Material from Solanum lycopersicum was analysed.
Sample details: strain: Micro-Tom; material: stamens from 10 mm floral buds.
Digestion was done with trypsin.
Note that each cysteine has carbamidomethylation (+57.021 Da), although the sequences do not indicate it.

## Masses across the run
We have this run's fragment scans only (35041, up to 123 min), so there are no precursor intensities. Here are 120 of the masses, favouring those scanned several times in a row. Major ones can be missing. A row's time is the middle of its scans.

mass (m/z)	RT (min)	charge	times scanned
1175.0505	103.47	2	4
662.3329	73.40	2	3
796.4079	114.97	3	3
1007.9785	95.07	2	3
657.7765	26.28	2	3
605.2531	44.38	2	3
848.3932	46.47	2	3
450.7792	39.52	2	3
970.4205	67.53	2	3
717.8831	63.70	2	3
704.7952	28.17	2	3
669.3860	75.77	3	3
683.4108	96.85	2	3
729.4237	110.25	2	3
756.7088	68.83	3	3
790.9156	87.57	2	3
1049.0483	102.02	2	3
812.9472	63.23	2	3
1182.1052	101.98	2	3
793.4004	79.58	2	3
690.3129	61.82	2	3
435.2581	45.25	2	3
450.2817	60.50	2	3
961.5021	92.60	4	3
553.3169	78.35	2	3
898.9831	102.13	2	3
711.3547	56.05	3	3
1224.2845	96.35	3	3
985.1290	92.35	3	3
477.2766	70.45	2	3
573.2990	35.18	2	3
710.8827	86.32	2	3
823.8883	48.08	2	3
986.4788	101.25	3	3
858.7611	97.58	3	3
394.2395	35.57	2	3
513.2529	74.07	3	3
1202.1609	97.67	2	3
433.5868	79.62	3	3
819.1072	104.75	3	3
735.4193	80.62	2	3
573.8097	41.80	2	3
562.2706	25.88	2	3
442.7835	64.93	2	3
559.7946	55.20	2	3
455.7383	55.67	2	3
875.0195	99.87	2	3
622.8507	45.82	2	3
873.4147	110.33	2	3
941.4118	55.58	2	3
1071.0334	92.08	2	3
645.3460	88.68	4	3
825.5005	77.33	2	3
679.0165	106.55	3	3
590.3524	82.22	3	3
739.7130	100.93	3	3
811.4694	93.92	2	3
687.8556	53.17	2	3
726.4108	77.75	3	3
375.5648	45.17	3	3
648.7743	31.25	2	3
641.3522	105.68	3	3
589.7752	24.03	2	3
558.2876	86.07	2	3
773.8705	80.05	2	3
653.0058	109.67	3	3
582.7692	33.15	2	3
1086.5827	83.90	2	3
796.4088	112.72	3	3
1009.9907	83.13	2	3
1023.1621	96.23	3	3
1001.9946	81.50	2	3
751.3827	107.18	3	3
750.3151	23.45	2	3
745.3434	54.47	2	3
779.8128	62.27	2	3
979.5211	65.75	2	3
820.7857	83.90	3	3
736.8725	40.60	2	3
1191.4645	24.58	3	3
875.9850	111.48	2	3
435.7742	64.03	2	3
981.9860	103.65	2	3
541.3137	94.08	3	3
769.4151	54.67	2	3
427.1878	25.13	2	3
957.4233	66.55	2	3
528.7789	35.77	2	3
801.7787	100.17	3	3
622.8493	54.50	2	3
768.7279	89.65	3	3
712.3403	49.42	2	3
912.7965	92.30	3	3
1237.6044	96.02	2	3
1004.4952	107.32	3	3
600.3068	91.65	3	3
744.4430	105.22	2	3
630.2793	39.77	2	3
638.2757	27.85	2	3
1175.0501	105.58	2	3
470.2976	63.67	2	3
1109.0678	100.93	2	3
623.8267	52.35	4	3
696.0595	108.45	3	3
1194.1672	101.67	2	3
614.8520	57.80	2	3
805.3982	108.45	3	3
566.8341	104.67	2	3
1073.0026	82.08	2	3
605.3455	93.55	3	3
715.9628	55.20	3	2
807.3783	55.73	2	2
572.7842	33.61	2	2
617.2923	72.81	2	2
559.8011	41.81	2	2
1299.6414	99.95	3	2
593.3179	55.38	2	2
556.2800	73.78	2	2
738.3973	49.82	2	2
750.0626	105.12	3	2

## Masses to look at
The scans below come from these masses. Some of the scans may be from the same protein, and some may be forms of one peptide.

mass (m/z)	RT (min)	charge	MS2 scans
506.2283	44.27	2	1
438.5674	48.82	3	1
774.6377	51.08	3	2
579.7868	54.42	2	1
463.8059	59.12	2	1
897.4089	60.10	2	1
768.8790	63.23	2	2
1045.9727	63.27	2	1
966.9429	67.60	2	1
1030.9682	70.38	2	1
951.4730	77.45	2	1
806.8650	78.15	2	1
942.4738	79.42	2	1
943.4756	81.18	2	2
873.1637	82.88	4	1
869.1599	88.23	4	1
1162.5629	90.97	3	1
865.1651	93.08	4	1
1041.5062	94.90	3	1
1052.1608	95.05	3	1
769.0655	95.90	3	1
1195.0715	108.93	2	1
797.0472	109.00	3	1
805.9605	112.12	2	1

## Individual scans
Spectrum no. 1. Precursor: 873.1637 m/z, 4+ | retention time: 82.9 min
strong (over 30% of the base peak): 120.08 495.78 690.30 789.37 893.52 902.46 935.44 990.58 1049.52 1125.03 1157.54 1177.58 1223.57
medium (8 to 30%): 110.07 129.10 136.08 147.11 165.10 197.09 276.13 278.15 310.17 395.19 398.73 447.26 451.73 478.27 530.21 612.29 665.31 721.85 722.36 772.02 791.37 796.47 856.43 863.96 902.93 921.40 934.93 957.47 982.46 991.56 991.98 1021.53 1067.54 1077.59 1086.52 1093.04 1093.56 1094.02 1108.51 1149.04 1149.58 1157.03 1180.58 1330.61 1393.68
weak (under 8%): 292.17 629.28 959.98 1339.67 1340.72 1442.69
Fragment assignments: 902.46: b7; 1177.58: b9; 120.08: imm. F; 789.37: b6; 1049.52: b8; 1125.03: b20-H2O++; 935.44: y17++ 13C; 1157.54: y21++ 13C; 690.30: b5; 1223.57: y10; 1149.58: a9; 147.11: y1; 934.93: y17++; 1157.03: y21++; 276.13: internal FQ; 902.93: y17-CH4SO++; 957.47: y8; 1021.53: a8; 1086.52: y9; 451.73: b7++; 278.15: y2; 129.10: y1-H2O; 136.08: imm. Y; 395.19: b6++; 1393.68: y12; 612.29: y10++; 856.43: y7; 478.27: y4; 1108.51: y20++; 982.46: y18-H2O++; 110.07: imm. H
Putative peptide: FRCPEVLFQPSM(+15.99)IGM(+15.99)EAAGIHETTYNSIMK
Est. probability: 0.99
Other contenders: none close

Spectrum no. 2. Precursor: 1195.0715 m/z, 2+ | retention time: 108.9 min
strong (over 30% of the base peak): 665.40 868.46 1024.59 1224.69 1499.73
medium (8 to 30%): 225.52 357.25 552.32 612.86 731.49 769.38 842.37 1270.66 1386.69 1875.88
Fragment assignments: 1024.59: y8; 1499.73: y12; 665.40: y5; 552.32: y4; 1270.66: y10
Putative peptide: GLENTDFLNDMDPYVILTYR
Est. probability: 0.90
Other contenders: none close

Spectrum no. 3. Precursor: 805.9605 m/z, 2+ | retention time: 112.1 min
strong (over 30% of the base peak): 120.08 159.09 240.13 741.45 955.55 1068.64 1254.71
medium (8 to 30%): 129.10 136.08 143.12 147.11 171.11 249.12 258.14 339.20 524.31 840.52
Fragment assignments: 240.13: b3-H2O; 741.45: y7; 955.55: y9; 159.09: imm. W; 1068.64: y10; 1254.71: y11; 143.12: a2; 339.20: b4-H2O; 258.14: b3; 840.52: y8; 147.11: y1; 524.31: internal PLEAL; 129.10: y1-H2O; 171.11: b2
Putative peptide: GISVWLDVPLEALAK
Est. probability: 0.99
Other contenders: none close

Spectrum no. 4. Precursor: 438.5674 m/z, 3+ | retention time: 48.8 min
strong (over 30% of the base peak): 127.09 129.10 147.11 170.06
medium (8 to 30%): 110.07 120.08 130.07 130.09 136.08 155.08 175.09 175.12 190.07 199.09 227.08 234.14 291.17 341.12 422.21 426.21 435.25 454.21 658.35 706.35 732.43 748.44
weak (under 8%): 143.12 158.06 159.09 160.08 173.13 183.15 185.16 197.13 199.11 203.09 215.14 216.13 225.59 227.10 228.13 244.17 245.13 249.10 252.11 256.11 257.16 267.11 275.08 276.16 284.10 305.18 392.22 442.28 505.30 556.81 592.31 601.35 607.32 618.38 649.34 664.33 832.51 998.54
Fragment assignments: 129.10: y1-H2O; 147.11: y1; 234.14: y2; 130.09: y1-NH3; 110.07: imm. H; 175.09: a2; 435.25: y8++; 732.43: y7; 505.30: y5; 216.13: y2-H2O; 601.35: y6-NH3; 392.22: y4; 618.38: y6; 305.18: y3; 203.09: b2; 998.54: y9
Putative peptide: AMIEHNLLSASK
Est. probability: 0.99
Other contenders: none close

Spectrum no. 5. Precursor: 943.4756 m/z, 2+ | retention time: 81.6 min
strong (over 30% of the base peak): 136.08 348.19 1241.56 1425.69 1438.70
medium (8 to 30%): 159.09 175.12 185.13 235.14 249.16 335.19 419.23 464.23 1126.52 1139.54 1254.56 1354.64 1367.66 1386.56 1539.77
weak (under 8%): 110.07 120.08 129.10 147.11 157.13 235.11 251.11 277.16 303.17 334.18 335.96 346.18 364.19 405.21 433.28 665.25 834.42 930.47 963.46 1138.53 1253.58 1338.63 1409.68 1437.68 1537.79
Fragment assignments: 136.08: imm. Y; 348.19: b3; 1425.69: y12; 1241.56: y10; 1354.64: y11; 185.13: b2; 249.16: internal YI-CO; 419.23: internal AYIA; 335.19: y3; 1126.52: y9; 464.23: y4; 963.46: y8; 129.10: y1-H2O; 277.16: internal YI; 147.11: y1; 834.42: y7; 157.13: a2; 235.11: internal AY
Putative peptide: LAYIALDYEQELETSK
Est. probability: 0.99
Other contenders: none close

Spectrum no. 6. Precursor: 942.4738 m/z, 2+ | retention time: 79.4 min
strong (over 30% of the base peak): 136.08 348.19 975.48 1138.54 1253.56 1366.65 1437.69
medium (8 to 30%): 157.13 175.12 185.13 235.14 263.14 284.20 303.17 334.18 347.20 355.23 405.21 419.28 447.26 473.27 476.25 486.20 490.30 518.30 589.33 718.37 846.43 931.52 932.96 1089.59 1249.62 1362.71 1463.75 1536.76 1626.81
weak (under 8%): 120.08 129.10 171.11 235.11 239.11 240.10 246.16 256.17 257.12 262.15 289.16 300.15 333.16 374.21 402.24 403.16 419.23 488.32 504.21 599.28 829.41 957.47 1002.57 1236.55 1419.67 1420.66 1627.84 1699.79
Fragment assignments: 1437.69: y12; 1253.56: y10; 136.08: imm. Y; 1366.65: y11; 1138.54: y9; 348.19: b3; 975.48: y8; 185.13: b2; 334.18: internal AYV; 846.43: y7; 235.14: internal YV-CO; 1536.76: y13; 405.21: internal AYVA; 347.20: y3; 589.33: y5; 518.30: b5; 263.14: internal YV; 175.12: y1; 447.26: b4; 476.25: y4; 718.37: y6; 157.13: a2; 490.30: a5; 284.20: internal VAL; 235.11: internal AY; 1420.66: y12-NH3; 1236.55: y10-NH3; 1419.67: y12-H2O; 246.16: y2; 300.15: internal ALD; 171.11: internal VA; 829.41: y7-NH3
Putative peptide: LAYVALDYEQEIETAR
Est. probability: 0.50
Other contenders: LAYVALDYEQELETAR (0.50)

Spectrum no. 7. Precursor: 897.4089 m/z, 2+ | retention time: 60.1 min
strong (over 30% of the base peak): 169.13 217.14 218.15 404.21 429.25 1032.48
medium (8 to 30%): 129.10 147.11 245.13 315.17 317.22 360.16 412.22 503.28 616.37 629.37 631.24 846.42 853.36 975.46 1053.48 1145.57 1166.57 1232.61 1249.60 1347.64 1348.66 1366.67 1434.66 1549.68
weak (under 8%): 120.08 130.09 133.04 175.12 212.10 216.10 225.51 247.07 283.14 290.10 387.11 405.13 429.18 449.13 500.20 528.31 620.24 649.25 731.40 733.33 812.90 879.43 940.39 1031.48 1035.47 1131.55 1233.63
Fragment assignments: 1032.48: y10; 217.14: a2; 404.21: y4; 218.15: y2; 503.28: y5; 1232.61: y12; 1549.68: y15; 147.11: y1; 129.10: y1-H2O; 1145.57: y11; 616.37: y6; 846.42: y8; 245.13: b2; 631.24: b6-H2O; 975.46: y9; 1434.66: y14; 1347.64: y13; 360.16: b3; 449.13: internal MDSD; 247.07: internal MD; 649.25: b6; 130.09: y1-NH3; 405.13: internal DSDS; 429.18: b4-H2O; 731.40: y7; 290.10: internal SDS
Putative peptide: IMDSDSIGEDDIVGEAK
Est. probability: 0.99
Other contenders: none close
Apparently also in the isolation window: GLCGDHNVSLITVPNAK (2+), giving 429.25: y4; 528.31: y5; 629.37: y6; 853.36: b8; 940.39: b9; 1053.48: b10; 1166.57: b11; 1366.67: b13

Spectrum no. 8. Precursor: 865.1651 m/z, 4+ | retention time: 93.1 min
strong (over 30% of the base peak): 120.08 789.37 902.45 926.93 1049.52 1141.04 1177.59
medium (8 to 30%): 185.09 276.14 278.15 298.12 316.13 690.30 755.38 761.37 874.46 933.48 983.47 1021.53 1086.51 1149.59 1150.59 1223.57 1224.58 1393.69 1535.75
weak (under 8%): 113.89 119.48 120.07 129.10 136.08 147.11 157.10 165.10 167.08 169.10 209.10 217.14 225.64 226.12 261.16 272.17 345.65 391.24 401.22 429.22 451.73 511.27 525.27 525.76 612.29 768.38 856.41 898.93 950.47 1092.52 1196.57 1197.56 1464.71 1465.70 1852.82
Relative to scan 1, this peptide measures about 31.99 Da lighter. Shared peaks include scan 1's b8, b9, y1, y2, y9, y10, y10++ and y12. Shifted by that mass, divided by the ion's charge: scan 1's y20++ to 1092.52, y21++ to 1141.04.
Fragment assignments: 120.08: imm. F; 902.45: b7; 789.37: b6; 1049.52: b8; 1177.59: b9; 1141.04: y21++; 926.93: y17++; 983.47: y18++; 1393.69: y12; 1224.58: y10 13C; 1223.57: y10; 690.30: b5; 278.15: y2; 276.14: internal FQ; 316.13: internal PSM; 185.09: internal PS; 1150.59: a9 13C; 1021.53: a8; 1149.59: a9; 298.12: internal PSM-H2O; 1535.75: y14; 874.46: a7; 755.38: y6; 1086.51: y9; 147.11: y1; 1465.70: y13 13C; 129.10: y1-H2O; 1092.52: y20++; 1464.71: y13; 136.08: imm. Y; 167.08: internal PS-H2O; 391.24: y3; 612.29: y10++; 451.73: b7++; 768.38: y14++; 525.27: b8++; 157.10: internal PS-CO; 429.22: internal PSMI; 345.65: b5++; 261.16: internal LF; 226.12: internal QP
Putative peptide: FRCPEVLFQPSMIGMEAAGIHETTYNSIMK
Est. probability: 0.99
Other contenders: none close

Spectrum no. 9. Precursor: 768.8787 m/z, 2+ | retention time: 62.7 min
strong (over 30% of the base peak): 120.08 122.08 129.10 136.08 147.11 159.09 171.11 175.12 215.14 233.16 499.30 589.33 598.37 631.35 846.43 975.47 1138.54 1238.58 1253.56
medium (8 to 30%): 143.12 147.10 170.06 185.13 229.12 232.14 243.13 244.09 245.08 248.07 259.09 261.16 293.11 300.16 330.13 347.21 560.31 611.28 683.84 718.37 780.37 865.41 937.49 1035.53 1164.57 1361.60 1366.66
Fragment assignments: 1253.56: y10; 1138.54: y9; 975.47: y8; 171.11: b2; 846.43: y7; 136.08: imm. Y; 175.12: y1; 215.14: internal EI-CO; 589.33: y5; 143.12: a2; 347.21: y3; 718.37: y6; 300.16: internal ALD; 1366.66: y11; 243.13: internal EI; 185.13: internal AL; 229.12: internal LD; 293.11: internal YE
Putative peptide: VALDYEQEIETAR
Est. probability: 0.50
Other contenders: VALDYEQELETAR (0.50)

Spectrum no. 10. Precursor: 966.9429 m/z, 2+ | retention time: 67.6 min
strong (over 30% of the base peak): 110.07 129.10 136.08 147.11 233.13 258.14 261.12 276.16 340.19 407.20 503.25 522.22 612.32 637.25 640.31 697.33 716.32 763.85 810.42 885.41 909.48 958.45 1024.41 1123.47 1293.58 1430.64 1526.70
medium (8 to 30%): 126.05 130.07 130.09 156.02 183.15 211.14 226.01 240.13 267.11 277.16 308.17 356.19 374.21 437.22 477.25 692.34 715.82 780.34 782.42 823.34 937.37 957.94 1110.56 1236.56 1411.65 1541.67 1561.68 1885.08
Fragment assignments: 1293.58: y11; 1024.41: y8; 522.22: y4; 1123.47: y9; 261.12: b2; 810.42: b7; 909.48: b8; 1430.64: y12; 147.11: y1; 233.13: a2; 885.41: y15++; 136.08: imm. Y; 640.31: b5; 129.10: y1-H2O; 340.19: internal PIE; 503.25: b4; 697.33: b6; 612.32: a5; 276.16: y2; 1526.70: b13; 407.20: y3; 258.14: y2-H2O; 637.25: y5; 110.07: imm. H; 763.85: b13++; 130.09: y1-NH3; 782.42: a7; 780.34: y13++; 267.11: internal EH; 211.14: internal PI; 374.21: b3; 715.82: y12++; 437.22: internal IEHG; 1411.65: b12; 937.37: y7; 477.25: internal PIEH; 1110.56: b10; 957.94: parent-H2O++; 1236.56: y10; 823.34: y6; 183.15: internal PI-CO; 1541.67: y13-H2O; 356.19: b3-H2O; 308.17: internal HGI
Putative peptide: YPIEHGIVSNWDDMEK
Est. probability: 0.99
Other contenders: none close

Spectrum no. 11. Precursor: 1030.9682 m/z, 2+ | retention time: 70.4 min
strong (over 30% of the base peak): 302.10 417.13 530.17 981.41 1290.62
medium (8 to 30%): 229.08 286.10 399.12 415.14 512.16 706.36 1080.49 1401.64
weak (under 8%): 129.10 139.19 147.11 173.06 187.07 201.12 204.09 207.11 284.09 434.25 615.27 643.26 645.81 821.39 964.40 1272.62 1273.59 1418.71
Fragment assignments: 1290.62: y12; 417.13: internal DGED; 981.41: y9; 530.17: b5; 302.10: internal DGE; 286.10: b3; 415.14: b4; 1401.64: y13-NH3; 229.08: b2; 1080.49: y10; 512.16: b5-H2O; 706.36: y7; 643.26: b6; 284.09: internal DGE-H2O; 187.07: internal GE; 1273.59: y12-NH3; 615.27: a6; 434.25: y4; 821.39: y8; 1272.62: y12-H2O; 147.11: y1; 964.40: y9-NH3; 645.81: y12++; 129.10: y1-H2O; 173.06: internal DG
Putative peptide: (+42.01)-ADGEDIQPLVCDNGTGMVK
Est. probability: 0.99
Other contenders: none close

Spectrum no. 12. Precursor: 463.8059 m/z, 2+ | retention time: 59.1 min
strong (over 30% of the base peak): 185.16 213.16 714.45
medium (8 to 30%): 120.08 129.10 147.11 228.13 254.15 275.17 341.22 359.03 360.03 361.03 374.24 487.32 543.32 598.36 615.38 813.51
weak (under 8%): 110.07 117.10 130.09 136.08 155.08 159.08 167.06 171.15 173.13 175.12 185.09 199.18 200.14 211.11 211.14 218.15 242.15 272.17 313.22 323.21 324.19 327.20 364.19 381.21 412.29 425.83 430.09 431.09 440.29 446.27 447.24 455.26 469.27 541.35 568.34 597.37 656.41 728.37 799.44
Fragment assignments: 185.16: a2; 714.45: y7; 213.16: b2; 228.13: internal VQ; 275.17: y3; 341.22: internal VQL; 487.32: y5; 374.24: y4; 615.38: y6; 129.10: y1-H2O; 598.36: y6-NH3; 147.11: y1; 813.51: y8; 327.20: internal VVQ; 130.09: y1-NH3; 440.29: b4; 218.15: y2; 242.15: internal QL; 200.14: y2-H2O; 412.29: a4
Putative peptide: LVVQLVGAK
Est. probability: 0.99
Other contenders: none close

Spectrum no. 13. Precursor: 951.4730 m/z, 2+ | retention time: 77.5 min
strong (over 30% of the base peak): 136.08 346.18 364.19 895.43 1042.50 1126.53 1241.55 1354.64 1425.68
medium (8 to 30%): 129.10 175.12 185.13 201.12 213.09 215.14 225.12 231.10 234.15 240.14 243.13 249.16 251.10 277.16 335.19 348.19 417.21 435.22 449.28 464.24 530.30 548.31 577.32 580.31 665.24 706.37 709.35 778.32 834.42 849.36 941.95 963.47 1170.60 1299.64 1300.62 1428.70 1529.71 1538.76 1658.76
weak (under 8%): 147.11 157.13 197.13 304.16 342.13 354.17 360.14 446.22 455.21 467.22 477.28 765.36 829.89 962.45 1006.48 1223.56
Fragment assignments: 136.08: imm. Y; 1425.68: y12; 346.18: b3-H2O; 1241.55: y10; 1354.64: y11; 364.19: b3; 1126.53: y9; 249.16: internal YI-CO; 435.22: internal SYIA; 464.24: y4; 215.14: internal EI-CO; 963.47: y8; 706.37: y6; 129.10: y1-H2O; 243.13: internal EI; 577.32: y5; 251.10: internal SY; 834.42: y7; 335.19: y3; 449.28: a4; 548.31: b5; 201.12: b2; 1538.76: y13; 348.19: internal YIA; 234.15: y2; 530.30: b5-H2O; 231.10: internal ET; 277.16: internal YI; 225.12: internal EI-H2O; 213.09: internal ET-H2O; 185.13: internal IA; 157.13: internal IA-CO; 446.22: y4-H2O; 477.28: b4; 147.11: y1
Putative peptide: LSYIALDYEQEIETSK
Est. probability: 0.99
Other contenders: none close

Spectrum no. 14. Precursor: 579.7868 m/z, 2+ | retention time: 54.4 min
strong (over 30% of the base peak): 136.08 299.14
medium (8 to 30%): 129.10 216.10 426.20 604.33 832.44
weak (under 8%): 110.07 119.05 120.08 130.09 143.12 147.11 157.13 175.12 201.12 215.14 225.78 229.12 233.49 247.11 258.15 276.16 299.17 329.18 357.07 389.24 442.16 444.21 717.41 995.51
Fragment assignments: 136.08: imm. Y; 299.14: a2; 832.44: y7; 604.33: y5; 129.10: y1-H2O; 216.10: internal SQ; 229.12: internal DI; 147.11: y1; 995.51: y8; 444.21: internal DISQ; 201.12: internal IS; 130.09: y1-NH3; 329.18: internal ISQ; 258.15: y2-H2O; 442.16: b3; 389.24: y3; 276.16: y2; 717.41: y6
Putative peptide: YYDISQIEK
Est. probability: 0.99
Other contenders: none close

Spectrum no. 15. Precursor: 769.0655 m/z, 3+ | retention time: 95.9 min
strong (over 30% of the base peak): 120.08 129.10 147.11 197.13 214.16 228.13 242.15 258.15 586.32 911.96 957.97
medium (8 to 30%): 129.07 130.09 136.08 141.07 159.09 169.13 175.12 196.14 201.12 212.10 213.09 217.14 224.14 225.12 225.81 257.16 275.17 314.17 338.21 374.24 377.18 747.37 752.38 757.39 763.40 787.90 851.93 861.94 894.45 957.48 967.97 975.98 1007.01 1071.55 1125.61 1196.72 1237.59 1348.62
Fragment assignments: 214.16: a2; 957.97: b16-NH3++; 242.15: b2; 586.32: y5; 911.96: y15++; 120.08: imm. F; 258.15: y2-NH3; 129.10: y1-H2O; 147.11: y1; 228.13: internal VQ; 763.40: parent-NH3+++; 130.09: y1-NH3; 787.90: y13++; 377.18: internal QTF; 752.38: y12++; 374.24: y3; 275.17: y2; 224.14: b2-H2O; 957.48: b16-H2O++; 1007.01: b17-H2O++; 975.98: y16++; 257.16: y2-H2O; 851.93: b14-NH3++; 338.21: b3-NH3; 213.09: internal PD; 225.12: b2-NH3
Putative peptide: QLLQTFAQEFDRLEPDVQK
Est. probability: 0.99
Other contenders: none close

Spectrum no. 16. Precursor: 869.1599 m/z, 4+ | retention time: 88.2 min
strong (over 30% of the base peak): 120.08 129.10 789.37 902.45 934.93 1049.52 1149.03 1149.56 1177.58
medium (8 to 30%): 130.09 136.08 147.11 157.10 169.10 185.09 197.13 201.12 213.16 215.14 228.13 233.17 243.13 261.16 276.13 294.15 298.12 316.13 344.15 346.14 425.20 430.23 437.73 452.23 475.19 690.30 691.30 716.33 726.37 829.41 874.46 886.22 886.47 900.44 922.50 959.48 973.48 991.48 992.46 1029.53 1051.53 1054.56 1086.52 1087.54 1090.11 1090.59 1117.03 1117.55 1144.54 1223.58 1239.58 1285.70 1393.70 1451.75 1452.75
Fragment assignments: 120.08: imm. F; 902.45: b7; 1177.58: b9; 789.37: b6; 1049.52: b8; 1149.03: y21++; 129.10: y1-H2O; 934.93: y17++; 147.11: y1; 874.46: a7; 136.08: imm. Y; 690.30: b5; 1117.03: b20-H2O++; 185.09: internal PS; 316.13: internal PSM; 213.16: internal VL; 276.13: internal FQ; 233.17: internal LF-CO; 1393.70: y12; 959.48: y18-CH4SO++; 991.48: y18++; 298.12: internal PSM-H2O; 261.16: internal LF; 201.12: internal SI; 157.10: internal PS-CO; 1223.58: y10; 1086.52: y9; 130.09: y1-NH3
Putative peptide: FRCPEVLFQPSMIGM(+15.99)EAAGIHETTYNSIMK
Est. probability: 0.50
Other contenders: FRCPEVLFQPSMIGMEAAGIHETTYNSIM(+15.99)K (0.40)

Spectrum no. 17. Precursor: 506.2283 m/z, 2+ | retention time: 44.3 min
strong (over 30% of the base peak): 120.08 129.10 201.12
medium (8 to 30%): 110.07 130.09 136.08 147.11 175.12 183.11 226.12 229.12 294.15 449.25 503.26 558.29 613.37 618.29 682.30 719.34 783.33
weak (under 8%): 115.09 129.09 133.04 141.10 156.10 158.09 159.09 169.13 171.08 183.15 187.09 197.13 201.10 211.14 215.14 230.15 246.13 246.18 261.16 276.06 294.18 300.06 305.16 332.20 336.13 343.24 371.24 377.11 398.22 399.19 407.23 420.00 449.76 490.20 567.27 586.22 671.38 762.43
Fragment assignments: 201.12: a2; 129.10: y1-H2O; 719.34: y6-CH4SO; 147.11: y1; 130.09: y1-NH3; 783.33: y6; 294.15: y2; 229.12: b2; 618.29: y5-CH4SO; 682.30: y5; 503.26: y4-CH4SO; 567.27: y4; 133.04: imm. C(cam); 377.11: internal TDC; 230.15: y2-CH4SO; 490.20: internal LTDC; 407.23: y3; 343.24: y3-CH4SO
Putative peptide: DLTDCLM(+15.99)K
Est. probability: 0.99
Other contenders: none close

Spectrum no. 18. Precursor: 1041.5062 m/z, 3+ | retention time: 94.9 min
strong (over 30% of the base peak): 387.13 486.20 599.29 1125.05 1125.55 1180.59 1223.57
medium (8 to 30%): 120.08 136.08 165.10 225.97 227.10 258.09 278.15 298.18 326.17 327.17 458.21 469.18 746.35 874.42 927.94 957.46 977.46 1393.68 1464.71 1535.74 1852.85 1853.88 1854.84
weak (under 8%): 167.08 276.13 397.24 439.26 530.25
Fragment assignments: 387.13: b3; 1125.55: b21-NH3++; 486.20: b4; 1125.05: y21++; 599.29: b5; 1223.57: y10; 278.15: y2; 258.09: b2; 874.42: b7; 120.08: imm. F; 458.21: a4; 1852.85: y17; 1393.68: y12; 1535.74: y14; 298.18: internal PSL; 227.10: internal PE; 1464.71: y13; 957.46: y8; 326.17: internal PEV; 746.35: b6; 136.08: imm. Y; 439.26: internal PEVL; 276.13: internal FQ; 397.24: internal PSLV
Putative peptide: CPEVLFQPSLVGMEAAGIHETTYNSIMK
Est. probability: 0.90
Other contenders: none close

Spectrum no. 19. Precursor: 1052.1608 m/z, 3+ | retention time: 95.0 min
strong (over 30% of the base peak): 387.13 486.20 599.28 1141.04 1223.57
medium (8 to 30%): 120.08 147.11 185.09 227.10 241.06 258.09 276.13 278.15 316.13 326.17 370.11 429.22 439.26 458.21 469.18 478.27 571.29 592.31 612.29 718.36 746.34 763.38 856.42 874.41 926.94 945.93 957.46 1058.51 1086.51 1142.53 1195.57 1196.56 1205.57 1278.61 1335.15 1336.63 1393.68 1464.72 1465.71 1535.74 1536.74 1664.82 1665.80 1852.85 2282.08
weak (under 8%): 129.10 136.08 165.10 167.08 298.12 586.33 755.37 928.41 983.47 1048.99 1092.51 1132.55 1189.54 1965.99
Compared with scan 8, the neutral mass is about 303.17 Da lighter. Shared peaks include that scan's y10++, y12, y13, y14, y17++, y18++, y20++ and y21++. Moved by the same mass: scan 8's b5 to 387.13 (b3 here), b6 to 486.20 (b4 here), b7 to 599.28 (b5 here), b8 to 746.34 (b6 here), b9 to 874.41 (b7 here).
Fragment assignments: 387.13: b3; 486.20: b4; 1141.04: y21++; 1223.57: y10; 599.28: b5; 1196.56: y22-NH3++; 874.41: b7; 746.34: b6; 1393.68: y12; 326.17: internal PEV; 458.21: a4; 1852.85: y17; 258.09: b2; 278.15: y2; 1464.72: y13; 1086.51: y9; 1336.63: y11; 957.46: y8; 1536.74: y14 13C; 1535.74: y14; 1664.82: y15; 1278.61: y23++; 571.29: a5; 147.11: y1; 227.10: internal PE; 120.08: imm. F; 926.94: y17++; 316.13: internal PSM; 478.27: y4; 1058.51: b9; 439.26: internal PEVL; 276.13: internal FQ; 592.31: y5; 1335.15: y24++; 718.36: a6; 856.42: y7; 429.22: internal PSMI; 612.29: y10++; 185.09: internal PS; 1205.57: y10-H2O; 1092.51: y20++; 983.47: y18++; 298.12: internal PSM-H2O; 129.10: y1-H2O; 1048.99: y19++; 136.08: imm. Y; 1189.54: b10; 167.08: internal PS-H2O; 755.37: y6
Putative peptide: CPEVLFQPSMIGMEAAGIHETTYNSIMK
Est. probability: 0.99
Other contenders: none close

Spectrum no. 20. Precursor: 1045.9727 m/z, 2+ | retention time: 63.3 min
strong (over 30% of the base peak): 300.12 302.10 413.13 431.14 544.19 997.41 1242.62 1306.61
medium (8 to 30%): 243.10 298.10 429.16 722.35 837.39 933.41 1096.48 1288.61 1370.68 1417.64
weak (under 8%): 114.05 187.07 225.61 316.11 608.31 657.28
Fragment assignments: 431.14: internal EGED; 1306.61: y12; 1242.62: y12-CH4SO; 544.19: b5; 997.41: y9; 300.12: b3; 302.10: internal GED; 429.16: b4; 243.10: b2; 933.41: y9-CH4SO; 722.35: y7; 837.39: y8; 1096.48: y10; 1417.64: y13-NH3; 298.10: internal EGE-H2O; 1370.68: y13-CH4SO; 1288.61: y12-H2O; 657.28: b6; 608.31: y6; 187.07: internal EG; 316.11: internal EGE; 114.05: b1
Putative peptide: (+42.01)-AEGEDIQPLVCDNGTGM(+15.99)VK
Est. probability: 0.99
Other contenders: none close

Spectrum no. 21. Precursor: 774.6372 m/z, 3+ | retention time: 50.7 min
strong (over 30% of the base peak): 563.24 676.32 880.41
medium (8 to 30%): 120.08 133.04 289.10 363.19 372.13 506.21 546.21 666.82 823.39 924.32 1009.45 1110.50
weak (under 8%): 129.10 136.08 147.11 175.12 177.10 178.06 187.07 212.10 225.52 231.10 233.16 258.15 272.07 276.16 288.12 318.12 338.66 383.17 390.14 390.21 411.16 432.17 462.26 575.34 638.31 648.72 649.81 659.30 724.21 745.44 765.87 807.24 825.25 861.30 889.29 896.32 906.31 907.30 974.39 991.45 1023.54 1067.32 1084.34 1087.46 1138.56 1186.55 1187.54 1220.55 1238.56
Fragment assignments: nothing assigned
Putative peptide: no reliable match

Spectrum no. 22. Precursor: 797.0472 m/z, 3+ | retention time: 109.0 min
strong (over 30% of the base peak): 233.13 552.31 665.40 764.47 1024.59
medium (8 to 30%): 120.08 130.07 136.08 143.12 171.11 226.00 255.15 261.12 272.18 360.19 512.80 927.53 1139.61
Same neutral mass as scan 2, in a different charge state and at about the same time. The peaks in common include that scan's y4, y5 and y8.
Fragment assignments: 665.40: y5; 1024.59: y8; 764.47: y6; 233.13: internal PY-CO; 552.31: y4; 120.08: imm. F; 1139.61: y9; 261.12: internal PY; 927.53: y7; 136.08: imm. Y; 171.11: b2; 143.12: a2; 512.80: y8++; 360.19: internal PYV
Putative peptide: GLENTDFLNDMDPYVILTYR
Est. probability: 0.90
Other contenders: none close

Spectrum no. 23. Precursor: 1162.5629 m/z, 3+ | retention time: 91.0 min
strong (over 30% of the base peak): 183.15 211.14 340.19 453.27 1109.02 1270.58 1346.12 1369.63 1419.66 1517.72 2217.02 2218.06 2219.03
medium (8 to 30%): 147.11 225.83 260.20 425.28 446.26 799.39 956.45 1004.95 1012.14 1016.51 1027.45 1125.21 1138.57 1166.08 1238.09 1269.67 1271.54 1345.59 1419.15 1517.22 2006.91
Fragment assignments: 340.19: internal PIE; 1109.02: y18++; 211.14: b2; 453.27: b4; 183.15: a2; 1270.58: y10; 2217.02: y18; 1419.66: y24++ 13C; 1369.63: y11; 1138.57: b11-H2O; 1517.22: y26++; 1419.15: y24++; 260.20: y2; 1269.67: b12; 2006.91: y16; 425.28: a4; 1027.45: y8; 446.26: y4; 147.11: y1
Putative peptide: IPIEPVFSEGSIPITCYNVVKDEEYCGEIK
Est. probability: 0.90
Other contenders: none close

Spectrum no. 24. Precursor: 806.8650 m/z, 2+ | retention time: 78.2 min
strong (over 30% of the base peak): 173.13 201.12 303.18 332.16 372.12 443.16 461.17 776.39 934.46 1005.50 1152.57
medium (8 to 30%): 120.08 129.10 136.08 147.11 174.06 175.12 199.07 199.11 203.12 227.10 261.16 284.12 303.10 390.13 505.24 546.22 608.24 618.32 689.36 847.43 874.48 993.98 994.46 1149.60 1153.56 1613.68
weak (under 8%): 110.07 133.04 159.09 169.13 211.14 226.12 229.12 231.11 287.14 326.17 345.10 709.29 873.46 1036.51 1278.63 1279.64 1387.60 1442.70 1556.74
Fragment assignments: 201.12: internal IS; 443.16: b4-H2O; 934.46: y9; 173.13: internal IS-CO; 372.12: b3-H2O; 303.18: y2; 1152.57: y11; 1005.50: y10; 461.17: b4; 776.39: y7; 847.43: y8; 120.08: imm. F; 175.12: y1; 608.24: b5; 505.24: y4; 689.36: y6; 390.13: b3; 174.06: b1; 303.10: b2; 618.32: y5
Putative peptide: (+42.01)-MESAFASASAISDQR
Est. probability: 0.99
Other contenders: none close

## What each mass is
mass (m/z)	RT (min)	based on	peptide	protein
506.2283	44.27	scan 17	DLTDCLM(+15.99)K	a variant or close relative of actin
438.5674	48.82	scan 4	AMIEHNLLSASK	CSN4
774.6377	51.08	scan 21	no label	-
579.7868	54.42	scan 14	YYDISQIEK	CSN4
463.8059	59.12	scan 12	LVVQLVGAK	C2 domain-containing protein (A0A3Q7HVV1)
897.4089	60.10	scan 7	IMDSDSIGEDDIVGEAK	C2 domain-containing protein (A0A3Q7HVV1)
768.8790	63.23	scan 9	VALDYEQEIETAR (I or L uncertain)	a variant or close relative of actin
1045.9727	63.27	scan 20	(+42.01)-AEGEDIQPLVCDNGTGM(+15.99)VK	a variant or close relative of actin
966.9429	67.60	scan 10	YPIEHGIVSNWDDMEK	actin
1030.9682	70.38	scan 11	(+42.01)-ADGEDIQPLVCDNGTGMVK	actin
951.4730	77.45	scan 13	LSYIALDYEQEIETSK	a variant or close relative of actin
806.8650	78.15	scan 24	(+42.01)-MESAFASASAISDQR	CSN4
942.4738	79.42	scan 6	LAYVALDYEQEIETAR (I or L uncertain)	a variant or close relative of actin
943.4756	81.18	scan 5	LAYIALDYEQELETSK	actin
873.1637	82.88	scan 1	FRCPEVLFQPSM(+15.99)IGM(+15.99)EAAGIHETTYNSIMK	actin
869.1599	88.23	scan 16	FRCPEVLFQPSMIGM(+15.99)EAAGIHETTYNSIMK (site uncertain)	actin
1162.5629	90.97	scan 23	IPIEPVFSEGSIPITCYNVVKDEEYCGEIK	C2 domain-containing protein (A0A3Q7HVV1)
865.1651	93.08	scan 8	FRCPEVLFQPSMIGMEAAGIHETTYNSIMK	actin
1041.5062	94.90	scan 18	CPEVLFQPSLVGMEAAGIHETTYNSIMK	a variant or close relative of actin
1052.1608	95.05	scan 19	CPEVLFQPSMIGMEAAGIHETTYNSIMK	actin
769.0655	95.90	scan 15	QLLQTFAQEFDRLEPDVQK	CSN4
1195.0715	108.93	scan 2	GLENTDFLNDMDPYVILTYR	C2 domain-containing protein (A0A3Q7HVV1)
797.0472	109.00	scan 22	GLENTDFLNDMDPYVILTYR	C2 domain-containing protein (A0A3Q7HVV1)
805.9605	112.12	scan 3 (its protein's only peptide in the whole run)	GISVWLDVPLEALAK	SK (rests on one peptide)

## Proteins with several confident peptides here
- Scans 1, 5, 6, 8, 9, 10, 11, 13, 16, 17, 18, 19 and 20: 11 peptides of Actin (actin, A0A3Q7FZ63) or of its close relatives.
- Scans 2, 7, 12, 22 and 23: 4 peptides of C2 domain-containing protein (A0A3Q7HVV1). These scans cover residues 6-34 and 71-117 of its 137 residues.
- Scans 4, 14, 15 and 24: 4 peptides of COP9 signalosome complex subunit 4 (CSN4, A0A3Q7GB17). These scans cover residues 1-15, 56-74, 200-208 and 302-313 of its 397 residues.